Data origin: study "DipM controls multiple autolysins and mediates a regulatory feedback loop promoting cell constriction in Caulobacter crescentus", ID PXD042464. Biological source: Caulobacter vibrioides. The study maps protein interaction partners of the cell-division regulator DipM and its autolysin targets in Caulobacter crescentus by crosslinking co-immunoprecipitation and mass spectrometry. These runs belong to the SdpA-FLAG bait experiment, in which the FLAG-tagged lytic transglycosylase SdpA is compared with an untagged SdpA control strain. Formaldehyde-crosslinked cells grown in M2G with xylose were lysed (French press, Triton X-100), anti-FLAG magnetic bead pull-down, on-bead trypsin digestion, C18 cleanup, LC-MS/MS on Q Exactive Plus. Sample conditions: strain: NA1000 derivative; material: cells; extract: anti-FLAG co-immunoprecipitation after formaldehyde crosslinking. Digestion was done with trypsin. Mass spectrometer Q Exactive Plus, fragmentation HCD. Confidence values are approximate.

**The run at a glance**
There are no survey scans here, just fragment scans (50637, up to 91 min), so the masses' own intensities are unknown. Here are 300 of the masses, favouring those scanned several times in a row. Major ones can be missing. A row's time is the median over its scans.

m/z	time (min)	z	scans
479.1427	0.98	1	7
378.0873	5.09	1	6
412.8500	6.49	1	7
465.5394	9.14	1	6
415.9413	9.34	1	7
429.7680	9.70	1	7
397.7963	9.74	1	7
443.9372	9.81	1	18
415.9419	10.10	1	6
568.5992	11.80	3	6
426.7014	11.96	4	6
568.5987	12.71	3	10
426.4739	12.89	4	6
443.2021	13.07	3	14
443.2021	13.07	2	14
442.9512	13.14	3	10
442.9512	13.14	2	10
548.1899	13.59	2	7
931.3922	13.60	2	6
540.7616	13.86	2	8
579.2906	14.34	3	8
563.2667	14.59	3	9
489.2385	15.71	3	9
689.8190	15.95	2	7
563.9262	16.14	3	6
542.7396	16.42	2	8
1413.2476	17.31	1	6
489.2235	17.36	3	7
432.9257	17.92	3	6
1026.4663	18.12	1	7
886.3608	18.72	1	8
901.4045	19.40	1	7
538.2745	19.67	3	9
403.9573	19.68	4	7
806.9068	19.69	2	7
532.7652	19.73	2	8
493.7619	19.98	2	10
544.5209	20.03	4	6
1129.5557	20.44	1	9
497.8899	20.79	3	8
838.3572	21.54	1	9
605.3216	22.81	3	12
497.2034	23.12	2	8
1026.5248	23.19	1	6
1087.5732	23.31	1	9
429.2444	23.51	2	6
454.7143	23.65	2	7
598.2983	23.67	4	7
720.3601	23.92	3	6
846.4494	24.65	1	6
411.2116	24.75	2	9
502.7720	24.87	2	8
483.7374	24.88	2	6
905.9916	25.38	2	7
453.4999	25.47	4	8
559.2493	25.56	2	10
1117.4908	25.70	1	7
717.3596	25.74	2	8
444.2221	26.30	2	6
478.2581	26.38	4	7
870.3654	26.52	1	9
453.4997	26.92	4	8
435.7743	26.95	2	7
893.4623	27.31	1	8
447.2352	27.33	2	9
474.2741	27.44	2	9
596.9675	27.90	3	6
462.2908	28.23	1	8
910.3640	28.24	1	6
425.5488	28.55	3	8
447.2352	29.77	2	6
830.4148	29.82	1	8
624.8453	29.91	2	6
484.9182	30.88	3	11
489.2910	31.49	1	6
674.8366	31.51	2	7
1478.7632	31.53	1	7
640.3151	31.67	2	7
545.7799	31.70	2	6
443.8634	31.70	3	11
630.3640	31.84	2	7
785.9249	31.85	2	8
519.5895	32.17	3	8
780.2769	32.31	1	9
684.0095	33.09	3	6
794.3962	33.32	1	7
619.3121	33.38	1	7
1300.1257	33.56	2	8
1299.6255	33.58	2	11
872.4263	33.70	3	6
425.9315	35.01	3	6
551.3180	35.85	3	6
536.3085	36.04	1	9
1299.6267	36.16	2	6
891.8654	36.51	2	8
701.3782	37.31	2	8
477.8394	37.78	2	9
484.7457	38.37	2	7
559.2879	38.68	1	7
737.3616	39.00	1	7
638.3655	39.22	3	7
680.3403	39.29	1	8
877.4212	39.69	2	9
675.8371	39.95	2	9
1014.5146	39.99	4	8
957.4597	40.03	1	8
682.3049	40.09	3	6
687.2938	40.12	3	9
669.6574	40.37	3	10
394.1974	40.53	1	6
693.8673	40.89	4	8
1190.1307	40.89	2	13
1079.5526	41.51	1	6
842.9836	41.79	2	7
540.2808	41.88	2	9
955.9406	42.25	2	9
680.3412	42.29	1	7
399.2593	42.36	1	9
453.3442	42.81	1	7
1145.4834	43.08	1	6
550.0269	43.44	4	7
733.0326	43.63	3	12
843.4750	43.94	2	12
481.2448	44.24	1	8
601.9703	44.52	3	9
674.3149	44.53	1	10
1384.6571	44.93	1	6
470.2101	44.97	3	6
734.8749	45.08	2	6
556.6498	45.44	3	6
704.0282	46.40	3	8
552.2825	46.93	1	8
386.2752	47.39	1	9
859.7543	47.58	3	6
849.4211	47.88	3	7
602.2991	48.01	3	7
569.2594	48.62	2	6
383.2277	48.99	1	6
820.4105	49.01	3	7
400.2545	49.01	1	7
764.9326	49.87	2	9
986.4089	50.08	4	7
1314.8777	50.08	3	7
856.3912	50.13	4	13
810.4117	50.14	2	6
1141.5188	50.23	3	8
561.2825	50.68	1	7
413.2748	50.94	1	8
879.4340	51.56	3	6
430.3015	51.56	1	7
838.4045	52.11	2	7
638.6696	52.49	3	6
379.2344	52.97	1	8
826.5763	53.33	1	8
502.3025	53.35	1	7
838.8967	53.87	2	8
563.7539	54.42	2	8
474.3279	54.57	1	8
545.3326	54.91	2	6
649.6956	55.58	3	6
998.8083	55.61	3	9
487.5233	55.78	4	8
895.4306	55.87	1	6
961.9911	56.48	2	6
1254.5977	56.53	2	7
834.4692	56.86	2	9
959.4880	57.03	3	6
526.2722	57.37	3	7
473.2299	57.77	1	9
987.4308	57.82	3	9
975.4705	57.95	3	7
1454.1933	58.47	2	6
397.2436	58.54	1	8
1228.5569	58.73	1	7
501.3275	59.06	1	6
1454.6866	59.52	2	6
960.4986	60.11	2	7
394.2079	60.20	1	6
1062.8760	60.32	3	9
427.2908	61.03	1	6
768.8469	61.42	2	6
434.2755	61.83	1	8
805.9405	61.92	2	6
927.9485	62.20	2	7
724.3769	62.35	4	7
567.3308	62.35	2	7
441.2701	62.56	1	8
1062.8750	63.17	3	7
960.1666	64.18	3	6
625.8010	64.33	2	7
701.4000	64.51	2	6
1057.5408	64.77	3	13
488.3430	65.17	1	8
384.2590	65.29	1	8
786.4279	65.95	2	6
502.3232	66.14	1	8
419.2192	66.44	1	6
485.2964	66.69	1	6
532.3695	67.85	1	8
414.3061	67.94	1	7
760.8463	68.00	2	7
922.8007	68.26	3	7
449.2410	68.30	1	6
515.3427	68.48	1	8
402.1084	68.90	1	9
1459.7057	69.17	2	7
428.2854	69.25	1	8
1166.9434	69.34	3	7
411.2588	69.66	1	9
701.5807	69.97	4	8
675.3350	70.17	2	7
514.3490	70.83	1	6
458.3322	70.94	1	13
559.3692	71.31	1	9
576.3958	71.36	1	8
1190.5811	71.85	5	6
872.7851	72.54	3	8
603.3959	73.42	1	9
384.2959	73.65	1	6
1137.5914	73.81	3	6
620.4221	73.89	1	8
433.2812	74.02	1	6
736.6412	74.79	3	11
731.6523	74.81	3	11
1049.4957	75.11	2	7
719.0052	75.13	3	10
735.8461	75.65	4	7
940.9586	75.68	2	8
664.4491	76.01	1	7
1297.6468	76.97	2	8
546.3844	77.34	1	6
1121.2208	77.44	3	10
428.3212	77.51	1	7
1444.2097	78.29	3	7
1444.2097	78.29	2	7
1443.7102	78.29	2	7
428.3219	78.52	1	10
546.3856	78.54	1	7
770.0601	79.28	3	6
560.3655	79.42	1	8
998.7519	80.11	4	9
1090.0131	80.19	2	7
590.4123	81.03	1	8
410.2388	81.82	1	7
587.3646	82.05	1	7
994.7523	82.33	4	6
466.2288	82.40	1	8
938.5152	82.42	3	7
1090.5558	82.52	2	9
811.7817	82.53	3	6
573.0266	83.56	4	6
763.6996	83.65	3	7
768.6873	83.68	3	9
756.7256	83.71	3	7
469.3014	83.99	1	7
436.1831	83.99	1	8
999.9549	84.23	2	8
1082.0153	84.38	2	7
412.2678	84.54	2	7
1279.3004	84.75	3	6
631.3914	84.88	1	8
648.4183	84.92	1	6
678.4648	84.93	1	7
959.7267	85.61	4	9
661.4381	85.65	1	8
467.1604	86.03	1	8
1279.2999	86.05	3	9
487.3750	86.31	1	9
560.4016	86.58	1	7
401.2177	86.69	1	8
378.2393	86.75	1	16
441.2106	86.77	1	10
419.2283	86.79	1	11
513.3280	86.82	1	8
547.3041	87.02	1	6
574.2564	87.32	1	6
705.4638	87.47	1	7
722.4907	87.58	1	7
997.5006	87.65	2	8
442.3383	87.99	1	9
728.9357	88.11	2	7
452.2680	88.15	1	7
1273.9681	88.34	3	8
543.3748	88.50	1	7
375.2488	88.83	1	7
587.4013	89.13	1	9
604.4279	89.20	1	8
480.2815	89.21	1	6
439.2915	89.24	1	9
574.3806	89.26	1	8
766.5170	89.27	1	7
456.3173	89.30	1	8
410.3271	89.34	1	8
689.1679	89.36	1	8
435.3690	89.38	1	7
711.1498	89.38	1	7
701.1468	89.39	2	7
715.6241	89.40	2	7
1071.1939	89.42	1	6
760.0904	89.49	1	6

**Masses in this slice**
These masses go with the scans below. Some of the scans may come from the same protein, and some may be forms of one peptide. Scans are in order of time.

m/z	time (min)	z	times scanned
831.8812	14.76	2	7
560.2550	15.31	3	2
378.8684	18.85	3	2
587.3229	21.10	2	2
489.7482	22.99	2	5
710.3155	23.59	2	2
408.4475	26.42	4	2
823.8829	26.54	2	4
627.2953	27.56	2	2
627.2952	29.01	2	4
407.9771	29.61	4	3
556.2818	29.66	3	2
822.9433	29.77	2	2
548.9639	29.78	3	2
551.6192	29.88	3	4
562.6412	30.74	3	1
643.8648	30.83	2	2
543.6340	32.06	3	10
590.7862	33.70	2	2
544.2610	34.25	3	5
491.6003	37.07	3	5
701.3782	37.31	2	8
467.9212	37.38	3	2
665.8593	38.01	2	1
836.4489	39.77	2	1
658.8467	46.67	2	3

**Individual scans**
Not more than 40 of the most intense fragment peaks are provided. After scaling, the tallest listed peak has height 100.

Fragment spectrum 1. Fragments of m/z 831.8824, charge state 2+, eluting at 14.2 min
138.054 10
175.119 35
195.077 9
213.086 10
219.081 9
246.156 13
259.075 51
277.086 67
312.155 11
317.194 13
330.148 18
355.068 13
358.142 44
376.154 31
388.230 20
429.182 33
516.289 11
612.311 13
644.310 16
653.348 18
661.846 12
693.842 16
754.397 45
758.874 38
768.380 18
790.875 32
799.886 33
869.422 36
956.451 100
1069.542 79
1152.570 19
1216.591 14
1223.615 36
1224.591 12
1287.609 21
Sequence: EM(+15.99)VAM(+15.99)LSDTHQAAAR (99%)
Annotated peaks:
m/z 175.119: y1
m/z 213.086: b2-CH4SO
m/z 219.081: int(AM(+15.99))
m/z 246.156: y2
m/z 259.075: b2-H2O
m/z 277.086: b2
m/z 312.155: b3-CH4SO
m/z 317.194: y3
m/z 358.142: b3-H2O
m/z 376.154: b3
m/z 388.230: y4
m/z 429.182: b4-H2O
m/z 516.289: y5
m/z 612.311: y12-CH4SO++
m/z 644.310: y12++
m/z 653.348: y6
m/z 661.846: y13-CH4SO++
m/z 693.842: y13++
m/z 754.397: y7
m/z 799.886: p-CH4SO++
m/z 869.422: y8
m/z 956.451: y9
m/z 1069.542: y10
m/z 1152.570: y11-CH4SO
m/z 1223.615: y12-CH4SO
m/z 1287.609: y12

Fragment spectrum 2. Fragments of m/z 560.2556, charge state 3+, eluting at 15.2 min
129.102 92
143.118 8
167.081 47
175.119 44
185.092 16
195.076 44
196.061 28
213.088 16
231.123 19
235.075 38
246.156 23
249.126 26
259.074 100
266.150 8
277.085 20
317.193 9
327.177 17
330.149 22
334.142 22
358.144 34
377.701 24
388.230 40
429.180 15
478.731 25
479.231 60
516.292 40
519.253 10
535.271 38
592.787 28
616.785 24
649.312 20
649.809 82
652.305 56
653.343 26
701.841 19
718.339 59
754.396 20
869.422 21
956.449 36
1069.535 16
Relative to scan 1, the neutral mass is about 15.99 Da heavier. The peaks in common include that scan's y3, y4, y5, y6, y7, y8, y9 and y10. Moved by the same mass, divided by the ion's charge: scan 1's y12++ to 652.305, y13++ to 701.841.
Sequence: EM(+15.99)VAM(+31.99)LSDTHQAAAR (90%)
Annotated peaks:
m/z 175.119: y1
m/z 213.088: b2-CH4SO
m/z 235.075: int(AM(+31.99))
m/z 246.156: y2
m/z 259.074: b2-H2O
m/z 277.085: b2
m/z 317.193: y3
m/z 327.177: y6++
m/z 334.142: int(VAM(+31.99))
m/z 358.144: b3-H2O
m/z 377.701: y7++
m/z 388.230: y4
m/z 429.180: b4-H2O
m/z 478.731: y9++
m/z 516.292: y5
m/z 535.271: y10++
m/z 616.785: y11++
m/z 652.305: y12++
m/z 653.343: y6
m/z 701.841: y13++
m/z 754.396: y7
m/z 869.422: y8
m/z 956.449: y9
m/z 1069.535: y10

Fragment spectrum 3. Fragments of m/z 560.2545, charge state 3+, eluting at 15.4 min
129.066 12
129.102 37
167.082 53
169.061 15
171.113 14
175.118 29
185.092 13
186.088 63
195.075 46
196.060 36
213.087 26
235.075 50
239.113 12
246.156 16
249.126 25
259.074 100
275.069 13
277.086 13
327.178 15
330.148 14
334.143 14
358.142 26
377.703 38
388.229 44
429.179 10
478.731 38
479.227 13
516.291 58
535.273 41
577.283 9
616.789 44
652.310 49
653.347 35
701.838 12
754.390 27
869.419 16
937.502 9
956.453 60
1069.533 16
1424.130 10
Same precursor as scan 2 and at about the same time. The peaks in common include that scan's y8, y9, y9++, y10, y10++, y11++, y12++ and y13++.
Sequence: EM(+15.99)VAM(+31.99)LSDTHQAAAR (90%)
Annotated peaks:
m/z 171.113: int(VA)
m/z 175.118: y1
m/z 213.087: b2-CH4SO
m/z 235.075: int(AM(+31.99))
m/z 239.113: int(TH)
m/z 246.156: y2
m/z 259.074: b2-H2O
m/z 277.086: b2
m/z 327.178: y6++
m/z 334.143: int(VAM(+31.99))
m/z 358.142: b3-H2O
m/z 377.703: y7++
m/z 388.229: y4
m/z 429.179: b4-H2O
m/z 478.731: y9++
m/z 516.291: y5
m/z 535.273: y10++
m/z 616.789: y11++
m/z 652.310: y12++
m/z 653.347: y6
m/z 701.838: y13++
m/z 754.390: y7
m/z 869.419: y8
m/z 956.453: y9
m/z 1069.533: y10

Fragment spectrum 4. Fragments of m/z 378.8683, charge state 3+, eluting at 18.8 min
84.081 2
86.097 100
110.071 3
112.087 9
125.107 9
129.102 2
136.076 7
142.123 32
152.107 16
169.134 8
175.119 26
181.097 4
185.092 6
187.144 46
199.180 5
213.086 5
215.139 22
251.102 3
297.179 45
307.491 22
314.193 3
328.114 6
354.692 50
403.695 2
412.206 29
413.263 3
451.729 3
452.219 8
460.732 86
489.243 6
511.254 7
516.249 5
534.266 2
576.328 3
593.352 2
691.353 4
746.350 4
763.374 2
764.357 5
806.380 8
Sequence: LTPDDYVRR (99%)
Annotated peaks:
m/z 86.097: Imm-L/I
m/z 112.087: Imm-R-NH3
m/z 136.076: Imm-Y
m/z 175.119: y1
m/z 185.092: int(PD-CO)
m/z 187.144: a2
m/z 213.086: int(PD)
m/z 215.139: b2
m/z 297.179: y4++
m/z 307.491: y7+++
m/z 314.193: y2-NH3
m/z 328.114: int(PDD)
m/z 354.692: y5++
m/z 403.695: y6-NH3++
m/z 412.206: y6++
m/z 413.263: y3-NH3
m/z 451.729: y7-H2O++
m/z 452.219: y7-NH3++
m/z 460.732: y7++
m/z 511.254: y8++
m/z 534.266: int(DYVR)
m/z 576.328: y4-NH3
m/z 593.352: y4
m/z 691.353: y5-NH3
m/z 746.350: int(PDDYVR)
m/z 806.380: y6-NH3

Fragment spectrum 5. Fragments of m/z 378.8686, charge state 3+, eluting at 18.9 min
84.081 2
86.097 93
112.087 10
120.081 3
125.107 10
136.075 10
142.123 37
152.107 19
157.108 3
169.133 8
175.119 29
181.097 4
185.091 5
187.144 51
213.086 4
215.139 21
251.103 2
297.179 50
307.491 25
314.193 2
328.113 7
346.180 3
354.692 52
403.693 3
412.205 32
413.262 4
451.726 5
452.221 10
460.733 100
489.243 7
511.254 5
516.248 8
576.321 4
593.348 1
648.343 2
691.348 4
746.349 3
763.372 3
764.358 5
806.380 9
The same precursor as scan 4 and at about the same time. The peaks in common include that scan's y1, y4, y4++, y5++, y6++, y7++, y7+++ and y8++.
Sequence: LTPDDYVRR (99%)
Annotated peaks:
m/z 86.097: Imm-L/I
m/z 112.087: Imm-R-NH3
m/z 136.075: Imm-Y
m/z 157.108: y1-H2O
m/z 175.119: y1
m/z 185.091: int(PD-CO)
m/z 187.144: a2
m/z 213.086: int(PD)
m/z 215.139: b2
m/z 297.179: y4++
m/z 307.491: y7+++
m/z 314.193: y2-NH3
m/z 328.113: int(PDD)
m/z 346.180: y5-NH3++
m/z 354.692: y5++
m/z 403.693: y6-NH3++
m/z 412.205: y6++
m/z 413.262: y3-NH3
m/z 451.726: y7-H2O++
m/z 452.221: y7-NH3++
m/z 460.733: y7++
m/z 511.254: y8++
m/z 576.321: y4-NH3
m/z 593.348: y4
m/z 691.348: y5-NH3
m/z 746.349: int(PDDYVR)
m/z 806.380: y6-NH3

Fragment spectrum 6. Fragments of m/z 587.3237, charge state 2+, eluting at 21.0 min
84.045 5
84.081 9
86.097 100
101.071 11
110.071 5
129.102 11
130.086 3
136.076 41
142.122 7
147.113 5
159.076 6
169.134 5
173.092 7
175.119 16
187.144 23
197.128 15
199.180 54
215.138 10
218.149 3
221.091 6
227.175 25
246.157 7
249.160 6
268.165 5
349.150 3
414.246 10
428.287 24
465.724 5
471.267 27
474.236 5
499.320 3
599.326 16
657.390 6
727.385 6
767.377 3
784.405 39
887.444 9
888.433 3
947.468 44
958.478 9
Sequence: LLYGQQGPAAR (99%)
Annotated peaks:
m/z 84.045: Imm-Q-NH3
m/z 86.097: Imm-L/I
m/z 101.071: Imm-Q
m/z 136.076: Imm-Y
m/z 175.119: y1
m/z 199.180: a2
m/z 221.091: int(YG)
m/z 227.175: b2
m/z 246.157: y2
m/z 349.150: int(YGQ)
m/z 414.246: y4
m/z 465.724: y9-NH3++
m/z 471.267: y5
m/z 474.236: y9++
m/z 599.326: y6
m/z 727.385: y7
m/z 767.377: y8-NH3
m/z 784.405: y8
m/z 947.468: y9

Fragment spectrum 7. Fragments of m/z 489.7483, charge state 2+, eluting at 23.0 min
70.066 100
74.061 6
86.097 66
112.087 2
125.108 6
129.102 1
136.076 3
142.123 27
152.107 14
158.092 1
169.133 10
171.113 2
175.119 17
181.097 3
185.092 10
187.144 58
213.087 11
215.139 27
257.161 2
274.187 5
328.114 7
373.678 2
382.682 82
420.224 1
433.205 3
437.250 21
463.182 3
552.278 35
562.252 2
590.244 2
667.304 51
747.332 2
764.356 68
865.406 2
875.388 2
Against scan 4, the neutral mass is about 156.10 Da lighter. Shared peaks include that scan's b2 and y1. Moved by the same mass, divided by the ion's charge: scan 4's y4 to 437.250 (y3 here), y7++ to 382.682 (y6++ here), y8++ to 433.205 (y7++ here).
Sequence: LTPDDYVR (99%)
Annotated peaks:
m/z 70.066: Imm-P
m/z 74.061: Imm-T
m/z 86.097: Imm-L/I
m/z 112.087: Imm-R-NH3
m/z 136.076: Imm-Y
m/z 158.092: y1-NH3
m/z 175.119: y1
m/z 185.092: int(PD-CO)
m/z 187.144: a2
m/z 213.087: int(PD)
m/z 215.139: b2
m/z 257.161: y2-NH3
m/z 274.187: y2
m/z 328.114: int(PDD)
m/z 373.678: y6-H2O++
m/z 382.682: y6++
m/z 420.224: y3-NH3
m/z 433.205: y7++
m/z 437.250: y3
m/z 552.278: y4
m/z 590.244: int(PDDYV)
m/z 667.304: y5
m/z 747.332: y6-NH3
m/z 764.356: y6
m/z 865.406: y7

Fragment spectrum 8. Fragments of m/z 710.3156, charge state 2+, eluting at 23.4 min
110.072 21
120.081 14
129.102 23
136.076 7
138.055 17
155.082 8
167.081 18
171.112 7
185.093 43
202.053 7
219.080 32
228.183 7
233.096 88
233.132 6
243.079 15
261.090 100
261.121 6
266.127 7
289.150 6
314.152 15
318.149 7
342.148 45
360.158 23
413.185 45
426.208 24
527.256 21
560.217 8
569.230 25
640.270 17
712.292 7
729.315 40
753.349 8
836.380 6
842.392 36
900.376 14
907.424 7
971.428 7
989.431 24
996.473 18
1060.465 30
Sequence: EMVAM(+15.99)LSDTHQAA (99%)
Annotated peaks:
m/z 110.072: Imm-H
m/z 171.112: int(VA)
m/z 219.080: int(AM(+15.99))
m/z 233.096: a2
m/z 243.079: b2-H2O
m/z 261.090: b2
m/z 266.127: int(HQ)
m/z 289.150: y3
m/z 318.149: int(VAM(+15.99))
m/z 342.148: b3-H2O
m/z 360.158: b3
m/z 413.185: b4-H2O
m/z 426.208: y4
m/z 527.256: y5
m/z 560.217: b5-H2O
m/z 712.292: y7-NH3
m/z 729.315: y7
m/z 842.392: y8
m/z 971.428: y9-H2O
m/z 989.431: y9
m/z 996.473: y10-CH4SO
m/z 1060.465: y10

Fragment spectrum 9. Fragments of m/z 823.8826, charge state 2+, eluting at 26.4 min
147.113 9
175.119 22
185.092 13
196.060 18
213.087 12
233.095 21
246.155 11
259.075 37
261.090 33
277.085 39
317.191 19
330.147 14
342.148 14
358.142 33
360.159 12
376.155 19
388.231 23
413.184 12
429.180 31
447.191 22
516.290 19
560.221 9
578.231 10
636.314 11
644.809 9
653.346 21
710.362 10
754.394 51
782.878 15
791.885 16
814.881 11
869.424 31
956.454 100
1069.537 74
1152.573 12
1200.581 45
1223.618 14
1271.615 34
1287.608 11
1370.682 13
Relative to scan 1, the neutral mass is about 16.00 Da lighter. Shared peaks include scan 1's y3, y4, y5, y6, y7, y8, y9 and y10. Moved by the same mass, divided by the ion's charge: that scan's y12 to 1271.615, y12++ to 636.314.
Sequence: EM(+15.99)VAMLSDTHQAAAR (99%)
Annotated peaks:
m/z 175.119: y1
m/z 213.087: b2-CH4SO
m/z 246.155: y2
m/z 259.075: b2-H2O
m/z 277.085: b2
m/z 317.191: y3
m/z 358.142: b3-H2O
m/z 376.155: b3
m/z 388.231: y4
m/z 429.180: b4-H2O
m/z 447.191: b4
m/z 516.290: y5
m/z 560.221: b5-H2O
m/z 578.231: b5
m/z 636.314: y12++
m/z 653.346: y6
m/z 754.394: y7
m/z 791.885: p-CH4SO++
m/z 814.881: p-H2O++
m/z 869.424: y8
m/z 956.454: y9
m/z 1069.537: y10
m/z 1200.581: y11
m/z 1271.615: y12
m/z 1370.682: y13

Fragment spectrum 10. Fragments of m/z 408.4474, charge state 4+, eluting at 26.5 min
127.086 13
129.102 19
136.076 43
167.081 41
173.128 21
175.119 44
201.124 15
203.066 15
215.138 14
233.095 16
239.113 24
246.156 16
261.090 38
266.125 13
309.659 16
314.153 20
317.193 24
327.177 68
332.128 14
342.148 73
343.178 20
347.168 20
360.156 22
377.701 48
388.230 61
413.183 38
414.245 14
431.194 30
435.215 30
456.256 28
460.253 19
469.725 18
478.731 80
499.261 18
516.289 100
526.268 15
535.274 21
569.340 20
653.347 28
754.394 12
Against scan 9, the neutral mass is about 15.99 Da lighter. The peaks in common include that scan's y1, y2, y3, y4, y5, y6 and y7. Shifted by that mass: that scan's b2 to 261.090, b3 to 360.156, b4 to 431.194.
Sequence: EMVAMLSDTHQAAAR (99%)
Annotated peaks:
m/z 173.128: int(LS-CO)
m/z 175.119: y1
m/z 201.124: int(LS)
m/z 203.066: int(SD)
m/z 233.095: a2
m/z 239.113: int(TH)
m/z 246.156: y2
m/z 261.090: b2
m/z 266.125: int(HQ)
m/z 317.193: y3
m/z 327.177: y6++
m/z 342.148: b3-H2O
m/z 360.156: b3
m/z 377.701: y7++
m/z 388.230: y4
m/z 413.183: b4-H2O
m/z 431.194: b4
m/z 435.215: y8++
m/z 469.725: y9-H2O++
m/z 478.731: y9++
m/z 499.261: y5-NH3
m/z 516.289: y5
m/z 526.268: y10-H2O++
m/z 535.274: y10++
m/z 653.347: y6
m/z 754.394: y7

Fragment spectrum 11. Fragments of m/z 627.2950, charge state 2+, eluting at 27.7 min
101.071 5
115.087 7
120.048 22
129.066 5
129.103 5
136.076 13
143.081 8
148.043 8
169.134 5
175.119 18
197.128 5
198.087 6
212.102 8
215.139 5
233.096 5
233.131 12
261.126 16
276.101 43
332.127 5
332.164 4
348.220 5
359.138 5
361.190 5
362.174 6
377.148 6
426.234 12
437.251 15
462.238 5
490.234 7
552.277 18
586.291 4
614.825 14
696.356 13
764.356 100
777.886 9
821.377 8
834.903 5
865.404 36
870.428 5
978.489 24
Compared with scan 7, this peptide measures about 275.09 Da heavier. Recurring here: that scan's y1, y3, y4, y6 and y7. Shifted by that mass: scan 7's b2 to 490.234 (b5 here).
Sequence: GAM(+15.99)LTPDDYVR (99%)
Annotated peaks:
m/z 101.071: a2
m/z 129.066: b2
m/z 136.076: Imm-Y
m/z 175.119: y1
m/z 197.128: int(LT-H2O)
m/z 212.102: b3-CH4SO
m/z 215.139: int(LT)
m/z 233.131: int(M(+15.99)L-CO)
m/z 261.126: int(M(+15.99)L)
m/z 276.101: b3
m/z 332.164: int(AM(+15.99)L)
m/z 362.174: int(M(+15.99)LT)
m/z 426.234: b5-CH4SO
m/z 437.251: y3
m/z 462.238: a5
m/z 490.234: b5
m/z 552.277: y4
m/z 764.356: y6
m/z 865.404: y7
m/z 978.489: y8

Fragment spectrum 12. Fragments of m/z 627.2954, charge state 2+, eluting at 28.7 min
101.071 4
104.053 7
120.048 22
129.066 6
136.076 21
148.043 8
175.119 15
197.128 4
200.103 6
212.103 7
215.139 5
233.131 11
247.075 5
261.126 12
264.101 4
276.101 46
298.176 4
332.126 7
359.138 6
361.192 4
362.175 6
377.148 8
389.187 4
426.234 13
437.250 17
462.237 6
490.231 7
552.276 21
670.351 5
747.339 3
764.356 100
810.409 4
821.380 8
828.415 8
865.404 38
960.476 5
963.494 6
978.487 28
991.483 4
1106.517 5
Same precursor as scan 11. Recurring here: that scan's b3, b5, y1, y3, y4, y6, y7 and y8.
Sequence: GAM(+15.99)LTPDDYVR (99%)
Annotated peaks:
m/z 101.071: a2
m/z 104.053: Imm-M
m/z 129.066: b2
m/z 136.076: Imm-Y
m/z 175.119: y1
m/z 197.128: int(LT-H2O)
m/z 212.103: b3-CH4SO
m/z 215.139: int(LT)
m/z 233.131: int(M(+15.99)L-CO)
m/z 261.126: int(M(+15.99)L)
m/z 276.101: b3
m/z 361.192: a4
m/z 362.175: int(M(+15.99)LT)
m/z 389.187: b4
m/z 426.234: b5-CH4SO
m/z 437.250: y3
m/z 462.237: a5
m/z 490.231: b5
m/z 552.276: y4
m/z 764.356: y6
m/z 865.404: y7
m/z 960.476: y8-H2O
m/z 978.487: y8

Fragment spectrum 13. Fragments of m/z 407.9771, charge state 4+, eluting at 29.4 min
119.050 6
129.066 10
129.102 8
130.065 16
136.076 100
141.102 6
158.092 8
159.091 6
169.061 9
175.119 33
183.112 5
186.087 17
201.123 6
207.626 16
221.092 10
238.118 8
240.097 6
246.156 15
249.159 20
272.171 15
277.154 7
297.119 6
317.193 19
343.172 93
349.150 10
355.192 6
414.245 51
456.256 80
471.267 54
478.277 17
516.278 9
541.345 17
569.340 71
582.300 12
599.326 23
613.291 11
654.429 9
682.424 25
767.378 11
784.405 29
Relative to scan 6, the neutral mass is about 455.25 Da heavier. The peaks in common include scan 6's y1, y2, y4, y5, y6 and y8. Shifted by that mass: scan 6's b2 to 682.424 (b6 here).
Sequence: RADILLYGQQGPAAR (99%)
Annotated peaks:
m/z 136.076: Imm-Y
m/z 158.092: y1-NH3
m/z 175.119: y1
m/z 186.087: int(GQ)
m/z 207.626: y4++
m/z 221.092: int(YG)
m/z 246.156: y2
m/z 249.159: int(LY-CO)
m/z 277.154: int(LY)
m/z 317.193: y3
m/z 343.172: b3
m/z 349.150: int(YGQ)
m/z 414.245: y4
m/z 456.256: b4
m/z 471.267: y5
m/z 541.345: a5
m/z 569.340: b5
m/z 582.300: y6-NH3
m/z 599.326: y6
m/z 654.429: a6
m/z 682.424: b6
m/z 767.378: y8-NH3
m/z 784.405: y8

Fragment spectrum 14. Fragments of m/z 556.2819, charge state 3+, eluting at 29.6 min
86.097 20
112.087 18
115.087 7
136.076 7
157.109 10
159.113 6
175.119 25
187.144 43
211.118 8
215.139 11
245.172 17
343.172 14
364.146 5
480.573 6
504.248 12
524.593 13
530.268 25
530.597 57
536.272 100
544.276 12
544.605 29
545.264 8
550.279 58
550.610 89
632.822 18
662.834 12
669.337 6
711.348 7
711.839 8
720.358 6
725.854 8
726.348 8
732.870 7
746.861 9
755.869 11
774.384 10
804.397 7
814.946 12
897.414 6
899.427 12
Sequence: unknown

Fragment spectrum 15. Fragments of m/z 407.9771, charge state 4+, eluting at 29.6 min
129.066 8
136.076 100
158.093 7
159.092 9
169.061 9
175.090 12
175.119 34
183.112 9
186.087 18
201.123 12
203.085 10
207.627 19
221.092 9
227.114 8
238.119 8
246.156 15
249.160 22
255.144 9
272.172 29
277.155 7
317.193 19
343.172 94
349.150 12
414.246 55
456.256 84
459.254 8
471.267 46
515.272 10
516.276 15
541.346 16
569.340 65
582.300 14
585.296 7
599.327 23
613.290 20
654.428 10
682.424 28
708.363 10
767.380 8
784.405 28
The same precursor as scan 13 and at about the same time. Shared peaks include that scan's y1, y2, y3, y4, y4++, y5, y6 and y8.
Sequence: RADILLYGQQGPAAR (99%)
Annotated peaks:
m/z 136.076: Imm-Y
m/z 158.093: y1-NH3
m/z 175.119: y1
m/z 186.087: int(GQ)
m/z 207.627: y4++
m/z 221.092: int(YG)
m/z 246.156: y2
m/z 249.160: int(LY-CO)
m/z 277.155: int(LY)
m/z 317.193: y3
m/z 343.172: b3
m/z 349.150: int(YGQ)
m/z 414.246: y4
m/z 456.256: b4
m/z 471.267: y5
m/z 541.346: a5
m/z 569.340: b5
m/z 582.300: y6-NH3
m/z 599.327: y6
m/z 654.428: a6
m/z 682.424: b6
m/z 767.380: y8-NH3
m/z 784.405: y8

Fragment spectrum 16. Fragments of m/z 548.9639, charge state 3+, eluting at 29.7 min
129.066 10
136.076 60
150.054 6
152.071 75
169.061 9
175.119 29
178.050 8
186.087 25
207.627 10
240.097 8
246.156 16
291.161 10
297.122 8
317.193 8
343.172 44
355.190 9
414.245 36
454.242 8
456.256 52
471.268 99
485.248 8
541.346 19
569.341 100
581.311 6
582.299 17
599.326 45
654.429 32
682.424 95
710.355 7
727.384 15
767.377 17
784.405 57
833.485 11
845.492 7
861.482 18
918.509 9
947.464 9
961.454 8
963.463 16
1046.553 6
Sequence: not identified

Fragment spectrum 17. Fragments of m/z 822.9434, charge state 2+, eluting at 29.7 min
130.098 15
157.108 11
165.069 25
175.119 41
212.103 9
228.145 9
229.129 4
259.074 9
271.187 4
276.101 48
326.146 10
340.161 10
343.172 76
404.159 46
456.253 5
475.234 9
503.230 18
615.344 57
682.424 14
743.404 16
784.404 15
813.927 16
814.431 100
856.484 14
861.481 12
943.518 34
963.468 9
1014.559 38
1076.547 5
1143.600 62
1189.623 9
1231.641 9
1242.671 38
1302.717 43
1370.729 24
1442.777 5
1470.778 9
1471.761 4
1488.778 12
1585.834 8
Sequence: unidentified

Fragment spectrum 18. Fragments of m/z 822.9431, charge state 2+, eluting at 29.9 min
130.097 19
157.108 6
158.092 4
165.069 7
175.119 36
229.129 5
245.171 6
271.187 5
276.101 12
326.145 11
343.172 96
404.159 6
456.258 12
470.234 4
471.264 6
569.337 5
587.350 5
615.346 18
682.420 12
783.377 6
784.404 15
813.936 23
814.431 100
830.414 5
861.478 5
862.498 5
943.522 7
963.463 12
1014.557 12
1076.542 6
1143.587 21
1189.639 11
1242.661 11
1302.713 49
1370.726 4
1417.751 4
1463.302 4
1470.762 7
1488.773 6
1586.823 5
Sequence: not identified

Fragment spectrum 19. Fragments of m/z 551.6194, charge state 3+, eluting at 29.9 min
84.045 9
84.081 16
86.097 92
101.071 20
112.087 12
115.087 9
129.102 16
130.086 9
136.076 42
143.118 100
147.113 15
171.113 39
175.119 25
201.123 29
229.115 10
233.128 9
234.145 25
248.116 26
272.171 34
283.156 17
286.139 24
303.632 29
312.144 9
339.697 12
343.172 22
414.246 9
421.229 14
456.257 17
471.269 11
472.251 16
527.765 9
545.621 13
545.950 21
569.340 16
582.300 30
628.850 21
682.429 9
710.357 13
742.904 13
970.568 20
Sequence: unknown

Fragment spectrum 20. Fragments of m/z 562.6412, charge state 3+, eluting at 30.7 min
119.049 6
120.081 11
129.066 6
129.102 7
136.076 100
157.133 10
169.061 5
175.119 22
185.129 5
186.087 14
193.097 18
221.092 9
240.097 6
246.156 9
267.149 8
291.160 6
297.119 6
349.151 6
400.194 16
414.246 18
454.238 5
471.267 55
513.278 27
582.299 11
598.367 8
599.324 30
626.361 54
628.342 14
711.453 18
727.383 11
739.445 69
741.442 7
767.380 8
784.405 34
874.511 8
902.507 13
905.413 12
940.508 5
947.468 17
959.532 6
Sequence: (+57.02)-RADILLYGQQGPAAR (40%); alternatively RAD(+57.02)ILLYGQQGPAAR (30%); alternatively something else (30%)
The fragments leave the site open.
Annotated peaks for the first candidate:
m/z 136.076: Imm-Y
m/z 175.119: y1
m/z 186.087: int(GQ)
m/z 193.097: int(YG-CO)
m/z 221.092: int(YG)
m/z 246.156: y2
m/z 349.151: int(YGQ)
m/z 400.194: b3
m/z 414.246: y4
m/z 454.238: y5-NH3
m/z 471.267: y5
m/z 513.278: b4
m/z 582.299: y6-NH3
m/z 598.367: a5
m/z 599.324: y6
m/z 626.361: b5
m/z 711.453: a6
m/z 727.383: y7
m/z 739.445: b6
m/z 767.380: y8-NH3
m/z 784.405: y8
m/z 874.511: a7
m/z 902.507: b7
m/z 947.468: y9
m/z 959.532: b8

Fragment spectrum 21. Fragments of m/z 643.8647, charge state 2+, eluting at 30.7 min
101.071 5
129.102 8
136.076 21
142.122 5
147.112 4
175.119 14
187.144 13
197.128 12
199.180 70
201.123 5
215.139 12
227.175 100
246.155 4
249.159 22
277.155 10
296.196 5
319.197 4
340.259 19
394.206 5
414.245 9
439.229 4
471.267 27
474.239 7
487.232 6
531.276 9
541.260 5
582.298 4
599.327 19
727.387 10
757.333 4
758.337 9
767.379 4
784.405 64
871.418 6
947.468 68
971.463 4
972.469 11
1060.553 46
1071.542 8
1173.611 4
Relative to scan 6, the neutral mass is about 113.08 Da heavier. The peaks in common include that scan's y2, y4, y5, y6, y7, y8, y9 and y9++.
Sequence: ILLYGQQGPAAR (99%)
Annotated peaks:
m/z 101.071: Imm-Q
m/z 136.076: Imm-Y
m/z 175.119: y1
m/z 199.180: a2
m/z 227.175: b2
m/z 246.155: y2
m/z 249.159: int(LY-CO)
m/z 277.155: int(LY)
m/z 340.259: b3
m/z 414.245: y4
m/z 471.267: y5
m/z 474.239: y9++
m/z 582.298: y6-NH3
m/z 599.327: y6
m/z 727.387: y7
m/z 767.379: y8-NH3
m/z 784.405: y8
m/z 947.468: y9
m/z 1060.553: y10

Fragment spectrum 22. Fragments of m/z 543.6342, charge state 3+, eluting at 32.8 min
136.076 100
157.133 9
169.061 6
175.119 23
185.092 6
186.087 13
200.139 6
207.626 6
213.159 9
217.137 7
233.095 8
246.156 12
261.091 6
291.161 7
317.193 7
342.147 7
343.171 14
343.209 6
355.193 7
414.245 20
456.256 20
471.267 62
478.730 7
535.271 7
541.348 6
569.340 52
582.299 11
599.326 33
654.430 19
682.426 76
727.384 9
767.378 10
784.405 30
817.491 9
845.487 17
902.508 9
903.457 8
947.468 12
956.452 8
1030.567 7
The same neutral mass as scan 13, in a different charge state, but 3 min later. Recurring here: scan 13's y1, y2, y3, y4, y4++, y5, y6 and y8.
Sequence: RADILLYGQQGPAAR (99%)
Annotated peaks:
m/z 136.076: Imm-Y
m/z 175.119: y1
m/z 186.087: int(GQ)
m/z 207.626: y4++
m/z 246.156: y2
m/z 317.193: y3
m/z 343.171: b3
m/z 414.245: y4
m/z 456.256: b4
m/z 471.267: y5
m/z 541.348: a5
m/z 569.340: b5
m/z 582.299: y6-NH3
m/z 599.326: y6
m/z 654.430: a6
m/z 682.426: b6
m/z 727.384: y7
m/z 767.378: y8-NH3
m/z 784.405: y8
m/z 817.491: a7
m/z 845.487: b7
m/z 902.508: b8
m/z 947.468: y9
m/z 1030.567: b9

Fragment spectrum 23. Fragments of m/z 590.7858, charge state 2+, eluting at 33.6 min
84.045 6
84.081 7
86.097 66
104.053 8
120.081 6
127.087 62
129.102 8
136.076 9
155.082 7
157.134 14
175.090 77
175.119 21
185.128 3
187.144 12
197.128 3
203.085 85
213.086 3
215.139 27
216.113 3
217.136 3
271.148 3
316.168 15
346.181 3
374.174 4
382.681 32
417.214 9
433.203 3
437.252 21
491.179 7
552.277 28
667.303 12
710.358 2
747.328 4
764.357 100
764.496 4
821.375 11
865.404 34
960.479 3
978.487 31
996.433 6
Compared with scan 7, the neutral mass is about 202.08 Da heavier. The peaks in common include that scan's y1, y3, y4, y5, y6, y6++, y7 and y7++. Shifted by that mass: that scan's b2 to 417.214 (b4 here).
Sequence: AMLTPDDYVR (99%)
Annotated peaks:
m/z 86.097: Imm-L/I
m/z 104.053: Imm-M
m/z 136.076: Imm-Y
m/z 175.090: a2
m/z 175.119: y1
m/z 187.144: int(LT-CO)
m/z 197.128: int(LT-H2O)
m/z 203.085: b2
m/z 213.086: int(PD)
m/z 215.139: int(LT)
m/z 316.168: b3
m/z 346.181: int(MLT)
m/z 382.681: y6++
m/z 417.214: b4
m/z 433.203: y7++
m/z 437.252: y3
m/z 491.179: int(PDDY)
m/z 552.277: y4
m/z 667.303: y5
m/z 747.328: y6-NH3
m/z 764.357: y6
m/z 865.404: y7
m/z 960.479: y8-H2O
m/z 978.487: y8

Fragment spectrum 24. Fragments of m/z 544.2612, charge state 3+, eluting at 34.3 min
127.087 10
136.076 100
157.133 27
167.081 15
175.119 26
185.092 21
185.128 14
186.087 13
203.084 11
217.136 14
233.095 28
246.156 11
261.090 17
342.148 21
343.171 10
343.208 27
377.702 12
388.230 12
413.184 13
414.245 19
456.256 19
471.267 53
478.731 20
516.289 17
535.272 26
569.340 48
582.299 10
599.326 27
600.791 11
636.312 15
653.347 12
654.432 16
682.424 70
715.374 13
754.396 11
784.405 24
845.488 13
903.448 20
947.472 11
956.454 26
The same neutral mass as scan 10, at another charge, but 8 min later. Recurring here: scan 10's y2, y4, y5, y6, y7, y7++, y9++ and y10++.
Sequence: EMVAMLSDTHQAAAR (99%)
Annotated peaks:
m/z 175.119: y1
m/z 233.095: a2
m/z 246.156: y2
m/z 261.090: b2
m/z 342.148: b3-H2O
m/z 377.702: y7++
m/z 388.230: y4
m/z 413.184: b4-H2O
m/z 478.731: y9++
m/z 516.289: y5
m/z 535.272: y10++
m/z 600.791: y11++
m/z 636.312: y12++
m/z 653.347: y6
m/z 754.396: y7
m/z 956.454: y9
Another precursor seems to contribute: RADILLYGQQGPAAR, charge 3, m/z 543.63; its peaks: b3 343.171, y4 414.245, b4 456.256, y5 471.267, b5 569.340, y6 599.326, b6 682.424, y8 784.405, b7 845.488, y9 947.472

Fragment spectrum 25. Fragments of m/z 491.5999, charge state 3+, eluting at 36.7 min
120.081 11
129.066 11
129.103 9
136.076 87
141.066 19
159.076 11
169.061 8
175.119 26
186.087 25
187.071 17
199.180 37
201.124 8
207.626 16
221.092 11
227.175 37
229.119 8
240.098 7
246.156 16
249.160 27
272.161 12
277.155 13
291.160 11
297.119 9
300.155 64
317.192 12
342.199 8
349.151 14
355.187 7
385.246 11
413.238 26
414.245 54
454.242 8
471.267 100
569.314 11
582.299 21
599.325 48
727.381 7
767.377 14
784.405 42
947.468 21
Compared with scan 13, this peptide measures about 156.10 Da lighter. Recurring here: scan 13's y1, y2, y3, y4, y4++, y5, y6 and y8. Moved by the same mass: that scan's b3 to 187.071 (b2 here), b4 to 300.155 (b3 here), b5 to 413.238 (b4 here).
Sequence: ADILLYGQQGPAAR (99%)
Annotated peaks:
m/z 136.076: Imm-Y
m/z 159.076: a2
m/z 169.061: b2-H2O
m/z 175.119: y1
m/z 186.087: int(GQ)
m/z 187.071: b2
m/z 199.180: int(IL-CO)
m/z 201.124: int(DI-CO)
m/z 207.626: y4++
m/z 221.092: int(YG)
m/z 227.175: int(IL)
m/z 229.119: int(DI)
m/z 246.156: y2
m/z 249.160: int(LY-CO)
m/z 272.161: a3
m/z 277.155: int(LY)
m/z 300.155: b3
m/z 317.192: y3
m/z 342.199: int(DIL)
m/z 349.151: int(YGQ)
m/z 385.246: a4
m/z 413.238: b4
m/z 414.245: y4
m/z 454.242: y5-NH3
m/z 471.267: y5
m/z 582.299: y6-NH3
m/z 599.325: y6
m/z 727.381: y7
m/z 767.377: y8-NH3
m/z 784.405: y8
m/z 947.468: y9

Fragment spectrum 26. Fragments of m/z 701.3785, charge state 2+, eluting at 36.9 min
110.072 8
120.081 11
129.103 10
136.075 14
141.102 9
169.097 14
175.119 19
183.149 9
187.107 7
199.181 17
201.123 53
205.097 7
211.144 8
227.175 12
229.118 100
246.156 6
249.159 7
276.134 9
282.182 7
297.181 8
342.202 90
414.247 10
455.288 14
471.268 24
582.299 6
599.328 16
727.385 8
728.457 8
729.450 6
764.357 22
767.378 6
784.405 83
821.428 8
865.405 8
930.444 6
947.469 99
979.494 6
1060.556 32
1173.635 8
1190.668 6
Compared with scan 25, the neutral mass is about 71.04 Da lighter. Recurring here: scan 25's y1, y2, y4, y5, y6, y7, y8 and y9. Shifted by that mass: that scan's b3 to 229.118 (b2 here), b4 to 342.202 (b3 here).
Sequence: DILLYGQQGPAAR (99%)
Annotated peaks:
m/z 136.075: Imm-Y
m/z 141.102: int(PA-CO)
m/z 169.097: int(PA)
m/z 175.119: y1
m/z 199.181: int(IL-CO)
m/z 201.123: a2
m/z 227.175: int(IL)
m/z 229.118: b2
m/z 246.156: y2
m/z 342.202: b3
m/z 414.247: y4
m/z 455.288: b4
m/z 471.268: y5
m/z 582.299: y6-NH3
m/z 599.328: y6
m/z 727.385: y7
m/z 767.378: y8-NH3
m/z 784.405: y8
m/z 930.444: y9-NH3
m/z 947.469: y9
m/z 1060.556: y10
m/z 1173.635: y11

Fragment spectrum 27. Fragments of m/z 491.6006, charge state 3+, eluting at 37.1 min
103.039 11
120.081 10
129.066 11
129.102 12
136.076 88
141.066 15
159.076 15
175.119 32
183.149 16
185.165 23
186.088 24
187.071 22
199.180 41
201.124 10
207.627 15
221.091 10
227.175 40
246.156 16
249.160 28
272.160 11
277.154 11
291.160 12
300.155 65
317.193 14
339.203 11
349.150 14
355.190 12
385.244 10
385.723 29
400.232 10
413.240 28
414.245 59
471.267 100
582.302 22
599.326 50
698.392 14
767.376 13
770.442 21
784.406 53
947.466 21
Same precursor as scan 25 and at about the same time. The peaks in common include scan 25's y2, y3, y4, y4++, y5, y6, y8 and y9.
Sequence: ADILLYGQQGPAAR (99%)
Annotated peaks:
m/z 136.076: Imm-Y
m/z 159.076: a2
m/z 175.119: y1
m/z 186.088: int(GQ)
m/z 187.071: b2
m/z 199.180: int(IL-CO)
m/z 207.627: y4++
m/z 221.091: int(YG)
m/z 227.175: int(IL)
m/z 246.156: y2
m/z 249.160: int(LY-CO)
m/z 272.160: a3
m/z 277.154: int(LY)
m/z 300.155: b3
m/z 317.193: y3
m/z 349.150: int(YGQ)
m/z 385.244: a4
m/z 413.240: b4
m/z 414.245: y4
m/z 471.267: y5
m/z 582.302: y6-NH3
m/z 599.326: y6
m/z 767.376: y8-NH3
m/z 784.406: y8
m/z 947.466: y9

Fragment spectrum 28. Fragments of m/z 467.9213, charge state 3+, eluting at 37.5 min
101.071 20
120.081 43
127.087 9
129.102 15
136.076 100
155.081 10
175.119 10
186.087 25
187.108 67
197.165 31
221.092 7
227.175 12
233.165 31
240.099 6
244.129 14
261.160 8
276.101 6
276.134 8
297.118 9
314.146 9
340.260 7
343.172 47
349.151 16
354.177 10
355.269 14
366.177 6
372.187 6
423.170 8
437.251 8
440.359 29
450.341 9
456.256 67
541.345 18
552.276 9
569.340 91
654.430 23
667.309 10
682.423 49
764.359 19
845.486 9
Relative to scan 13, the neutral mass is about 227.14 Da lighter. The peaks in common include scan 13's b3, b4, b5 and b6. Moved by the same mass: that scan's y4 to 187.108 (y2 here), y5 to 244.129 (y3 here), y6 to 372.187 (y4 here).
Sequence: RADILLYGQQGPA (99%)
Annotated peaks:
m/z 101.071: Imm-Q
m/z 127.087: int(GP-CO)
m/z 136.076: Imm-Y
m/z 155.081: int(GP)
m/z 186.087: int(GQ)
m/z 187.108: y2
m/z 221.092: int(YG)
m/z 227.175: int(IL)
m/z 244.129: y3
m/z 314.146: int(GQQ)
m/z 340.260: int(ILL)
m/z 343.172: b3
m/z 349.151: int(YGQ)
m/z 354.177: y4-H2O
m/z 372.187: y4
m/z 456.256: b4
m/z 541.345: a5
m/z 569.340: b5
m/z 654.430: a6
m/z 682.423: b6
m/z 845.486: b7

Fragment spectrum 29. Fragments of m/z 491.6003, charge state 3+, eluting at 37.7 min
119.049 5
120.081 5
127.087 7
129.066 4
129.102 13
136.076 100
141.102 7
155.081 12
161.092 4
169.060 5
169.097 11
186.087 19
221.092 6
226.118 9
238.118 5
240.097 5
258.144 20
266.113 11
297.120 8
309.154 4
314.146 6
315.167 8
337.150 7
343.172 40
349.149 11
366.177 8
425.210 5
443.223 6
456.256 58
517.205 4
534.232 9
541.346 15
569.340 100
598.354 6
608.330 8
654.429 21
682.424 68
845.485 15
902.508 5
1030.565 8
Relative to scan 28, this peptide measures about 71.04 Da heavier. Shared peaks include scan 28's b3, b4, b5, b6 and b7. Moved by the same mass: scan 28's y2 to 258.144 (y3 here), y3 to 315.167 (y4 here), y4 to 443.223 (y5 here).
Sequence: RADILLYGQQGPAA (99%)
Annotated peaks:
m/z 127.087: int(GP-CO)
m/z 136.076: Imm-Y
m/z 141.102: int(PA-CO)
m/z 155.081: int(GP)
m/z 161.092: y2
m/z 169.097: int(PA)
m/z 186.087: int(GQ)
m/z 221.092: int(YG)
m/z 226.118: int(GPA)
m/z 258.144: y3
m/z 314.146: int(GQQ)
m/z 315.167: y4
m/z 343.172: b3
m/z 349.149: int(YGQ)
m/z 443.223: y5
m/z 456.256: b4
m/z 541.346: a5
m/z 569.340: b5
m/z 608.330: b11++
m/z 654.429: a6
m/z 682.424: b6
m/z 845.485: b7
m/z 902.508: b8
m/z 1030.565: b9

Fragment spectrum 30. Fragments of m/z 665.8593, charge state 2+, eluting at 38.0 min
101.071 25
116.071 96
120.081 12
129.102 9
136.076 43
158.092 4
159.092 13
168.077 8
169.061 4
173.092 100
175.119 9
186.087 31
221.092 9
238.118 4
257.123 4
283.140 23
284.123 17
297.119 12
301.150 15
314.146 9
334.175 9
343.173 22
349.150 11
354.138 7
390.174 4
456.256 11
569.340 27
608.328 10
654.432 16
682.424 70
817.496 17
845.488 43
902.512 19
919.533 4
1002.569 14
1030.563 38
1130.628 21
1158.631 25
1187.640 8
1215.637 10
Compared with scan 28, this peptide measures about 71.04 Da lighter. Shared peaks include that scan's b3, b4, b5, b6 and b7. Shifted by that mass: scan 28's y2 to 116.071 (y1 here), y3 to 173.092 (y2 here), y4 to 301.150 (y3 here).
Sequence: RADILLYGQQGP (99%)
Annotated peaks:
m/z 101.071: Imm-Q
m/z 116.071: y1
m/z 136.076: Imm-Y
m/z 158.092: int(GQ-CO)
m/z 173.092: y2
m/z 186.087: int(GQ)
m/z 221.092: int(YG)
m/z 257.123: int(QQ)
m/z 283.140: y3-H2O
m/z 284.123: y3-NH3
m/z 301.150: y3
m/z 314.146: int(GQQ)
m/z 334.175: int(LYG)
m/z 343.173: b3
m/z 349.150: int(YGQ)
m/z 456.256: b4
m/z 569.340: b5
m/z 608.328: b11++
m/z 654.432: a6
m/z 682.424: b6
m/z 817.496: a7
m/z 845.488: b7
m/z 902.512: b8
m/z 1002.569: a9
m/z 1030.563: b9
m/z 1130.628: a10
m/z 1158.631: b10
m/z 1215.637: b11

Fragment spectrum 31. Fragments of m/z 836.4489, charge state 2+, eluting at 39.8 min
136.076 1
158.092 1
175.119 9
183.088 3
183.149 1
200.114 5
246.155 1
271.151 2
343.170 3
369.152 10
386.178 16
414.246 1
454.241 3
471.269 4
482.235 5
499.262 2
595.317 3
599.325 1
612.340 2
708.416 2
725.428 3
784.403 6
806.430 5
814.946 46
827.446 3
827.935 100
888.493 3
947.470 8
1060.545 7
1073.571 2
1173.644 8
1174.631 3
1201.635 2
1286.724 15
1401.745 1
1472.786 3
Compared with scan 22, the neutral mass is about 43.00 Da heavier. Shared peaks include that scan's y1, y2, y4, y5, y6, y8 and y9. Shifted by that mass: scan 22's b3 to 386.178, b4 to 499.262, b5 to 612.340, b6 to 725.428, b7 to 888.493.
Sequence: (+43.01)-RADILLYGQQGPAAR (90%)
Annotated peaks:
m/z 136.076: Imm-Y
m/z 158.092: y1-NH3
m/z 175.119: y1
m/z 200.114: b1
m/z 246.155: y2
m/z 271.151: b2
m/z 369.152: b3-NH3
m/z 386.178: b3
m/z 414.246: y4
m/z 454.241: y5-NH3
m/z 471.269: y5
m/z 482.235: b4-NH3
m/z 499.262: b4
m/z 595.317: b5-NH3
m/z 599.325: y6
m/z 612.340: b5
m/z 725.428: b6
m/z 784.403: y8
m/z 827.446: p-H2O++
m/z 827.935: p-NH3++
m/z 888.493: b7
m/z 947.470: y9
m/z 1060.545: y10
m/z 1073.571: b9
m/z 1173.644: y11
m/z 1201.635: b10
m/z 1286.724: y12
m/z 1401.745: y13
m/z 1472.786: y14

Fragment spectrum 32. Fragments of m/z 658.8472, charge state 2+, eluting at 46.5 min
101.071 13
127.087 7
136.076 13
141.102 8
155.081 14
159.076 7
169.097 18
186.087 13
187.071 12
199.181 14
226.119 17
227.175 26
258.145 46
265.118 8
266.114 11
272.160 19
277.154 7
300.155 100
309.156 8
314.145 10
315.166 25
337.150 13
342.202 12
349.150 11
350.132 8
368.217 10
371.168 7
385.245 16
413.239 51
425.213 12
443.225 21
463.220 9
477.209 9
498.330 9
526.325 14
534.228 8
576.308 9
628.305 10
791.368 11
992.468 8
Compared with scan 25, the neutral mass is about 156.10 Da lighter. The peaks in common include that scan's b2, b3 and b4. Shifted by that mass: scan 25's y4 to 258.145 (y3 here), y5 to 315.166 (y4 here), y6 to 443.225 (y5 here), y8 to 628.305 (y7 here), y9 to 791.368 (y8 here).
Sequence: ADILLYGQQGPAA (99%)
Annotated peaks:
m/z 101.071: Imm-Q
m/z 127.087: int(GP-CO)
m/z 136.076: Imm-Y
m/z 141.102: int(PA-CO)
m/z 155.081: int(GP)
m/z 159.076: a2
m/z 169.097: int(PA)
m/z 186.087: int(GQ)
m/z 187.071: b2
m/z 199.181: int(IL-CO)
m/z 226.119: int(GPA)
m/z 227.175: int(IL)
m/z 258.145: y3
m/z 272.160: a3
m/z 277.154: int(LY)
m/z 300.155: b3
m/z 314.145: int(GQQ)
m/z 315.166: y4
m/z 342.202: int(DIL)
m/z 349.150: int(YGQ)
m/z 371.168: int(GQQG)
m/z 385.245: a4
m/z 413.239: b4
m/z 443.225: y5
m/z 477.209: int(YGQQ)
m/z 498.330: a5
m/z 526.325: b5
m/z 628.305: y7
m/z 791.368: y8

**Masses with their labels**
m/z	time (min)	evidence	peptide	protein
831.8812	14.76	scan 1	EM(+15.99)VAM(+15.99)LSDTHQAAAR	sdpA
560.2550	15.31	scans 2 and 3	EM(+15.99)VAM(+31.99)LSDTHQAAAR	sdpA
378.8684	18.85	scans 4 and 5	LTPDDYVRR	sdpA
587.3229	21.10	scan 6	LLYGQQGPAAR	sdpA
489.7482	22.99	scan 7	LTPDDYVR	sdpA
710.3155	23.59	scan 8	EMVAM(+15.99)LSDTHQAA	sdpA
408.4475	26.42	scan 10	EMVAMLSDTHQAAAR	sdpA
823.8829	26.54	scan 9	EM(+15.99)VAMLSDTHQAAAR	sdpA
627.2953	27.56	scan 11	GAM(+15.99)LTPDDYVR	sdpA
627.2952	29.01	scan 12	GAM(+15.99)LTPDDYVR	sdpA
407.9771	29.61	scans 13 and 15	RADILLYGQQGPAAR	sdpA
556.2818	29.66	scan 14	unknown	-
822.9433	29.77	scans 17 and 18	unknown	-
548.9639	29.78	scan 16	unknown	-
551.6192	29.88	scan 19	unknown	-
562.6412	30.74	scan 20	(+57.02)-RADILLYGQQGPAAR (only a guess)	sdpA, if the peptide is right
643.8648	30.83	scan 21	ILLYGQQGPAAR	sdpA
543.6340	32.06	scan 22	RADILLYGQQGPAAR	sdpA
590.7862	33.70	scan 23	AMLTPDDYVR	sdpA
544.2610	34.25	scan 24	EMVAMLSDTHQAAAR	sdpA
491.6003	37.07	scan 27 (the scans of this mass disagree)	ADILLYGQQGPAAR	sdpA
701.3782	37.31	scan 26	DILLYGQQGPAAR	sdpA
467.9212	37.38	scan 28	RADILLYGQQGPA	sdpA
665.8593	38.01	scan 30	RADILLYGQQGP	sdpA
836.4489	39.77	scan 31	(+43.01)-RADILLYGQQGPAAR	sdpA
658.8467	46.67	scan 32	ADILLYGQQGPAA	sdpA

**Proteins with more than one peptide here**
- Scans 1, 2, 3, 4, 5, 6, 7, 8, 9, 10, 11, 12, 13, 15, 21, 22, 23, 24, 25, 26, 27, 28, 29, 30, 31 and 32: 15 peptides of Soluble lytic murein transglycosylase SdpA (sdpA, A0A0H3C7P1). These scans cover residues 198-238 of its 699 residues. Scan 20 may belong here too.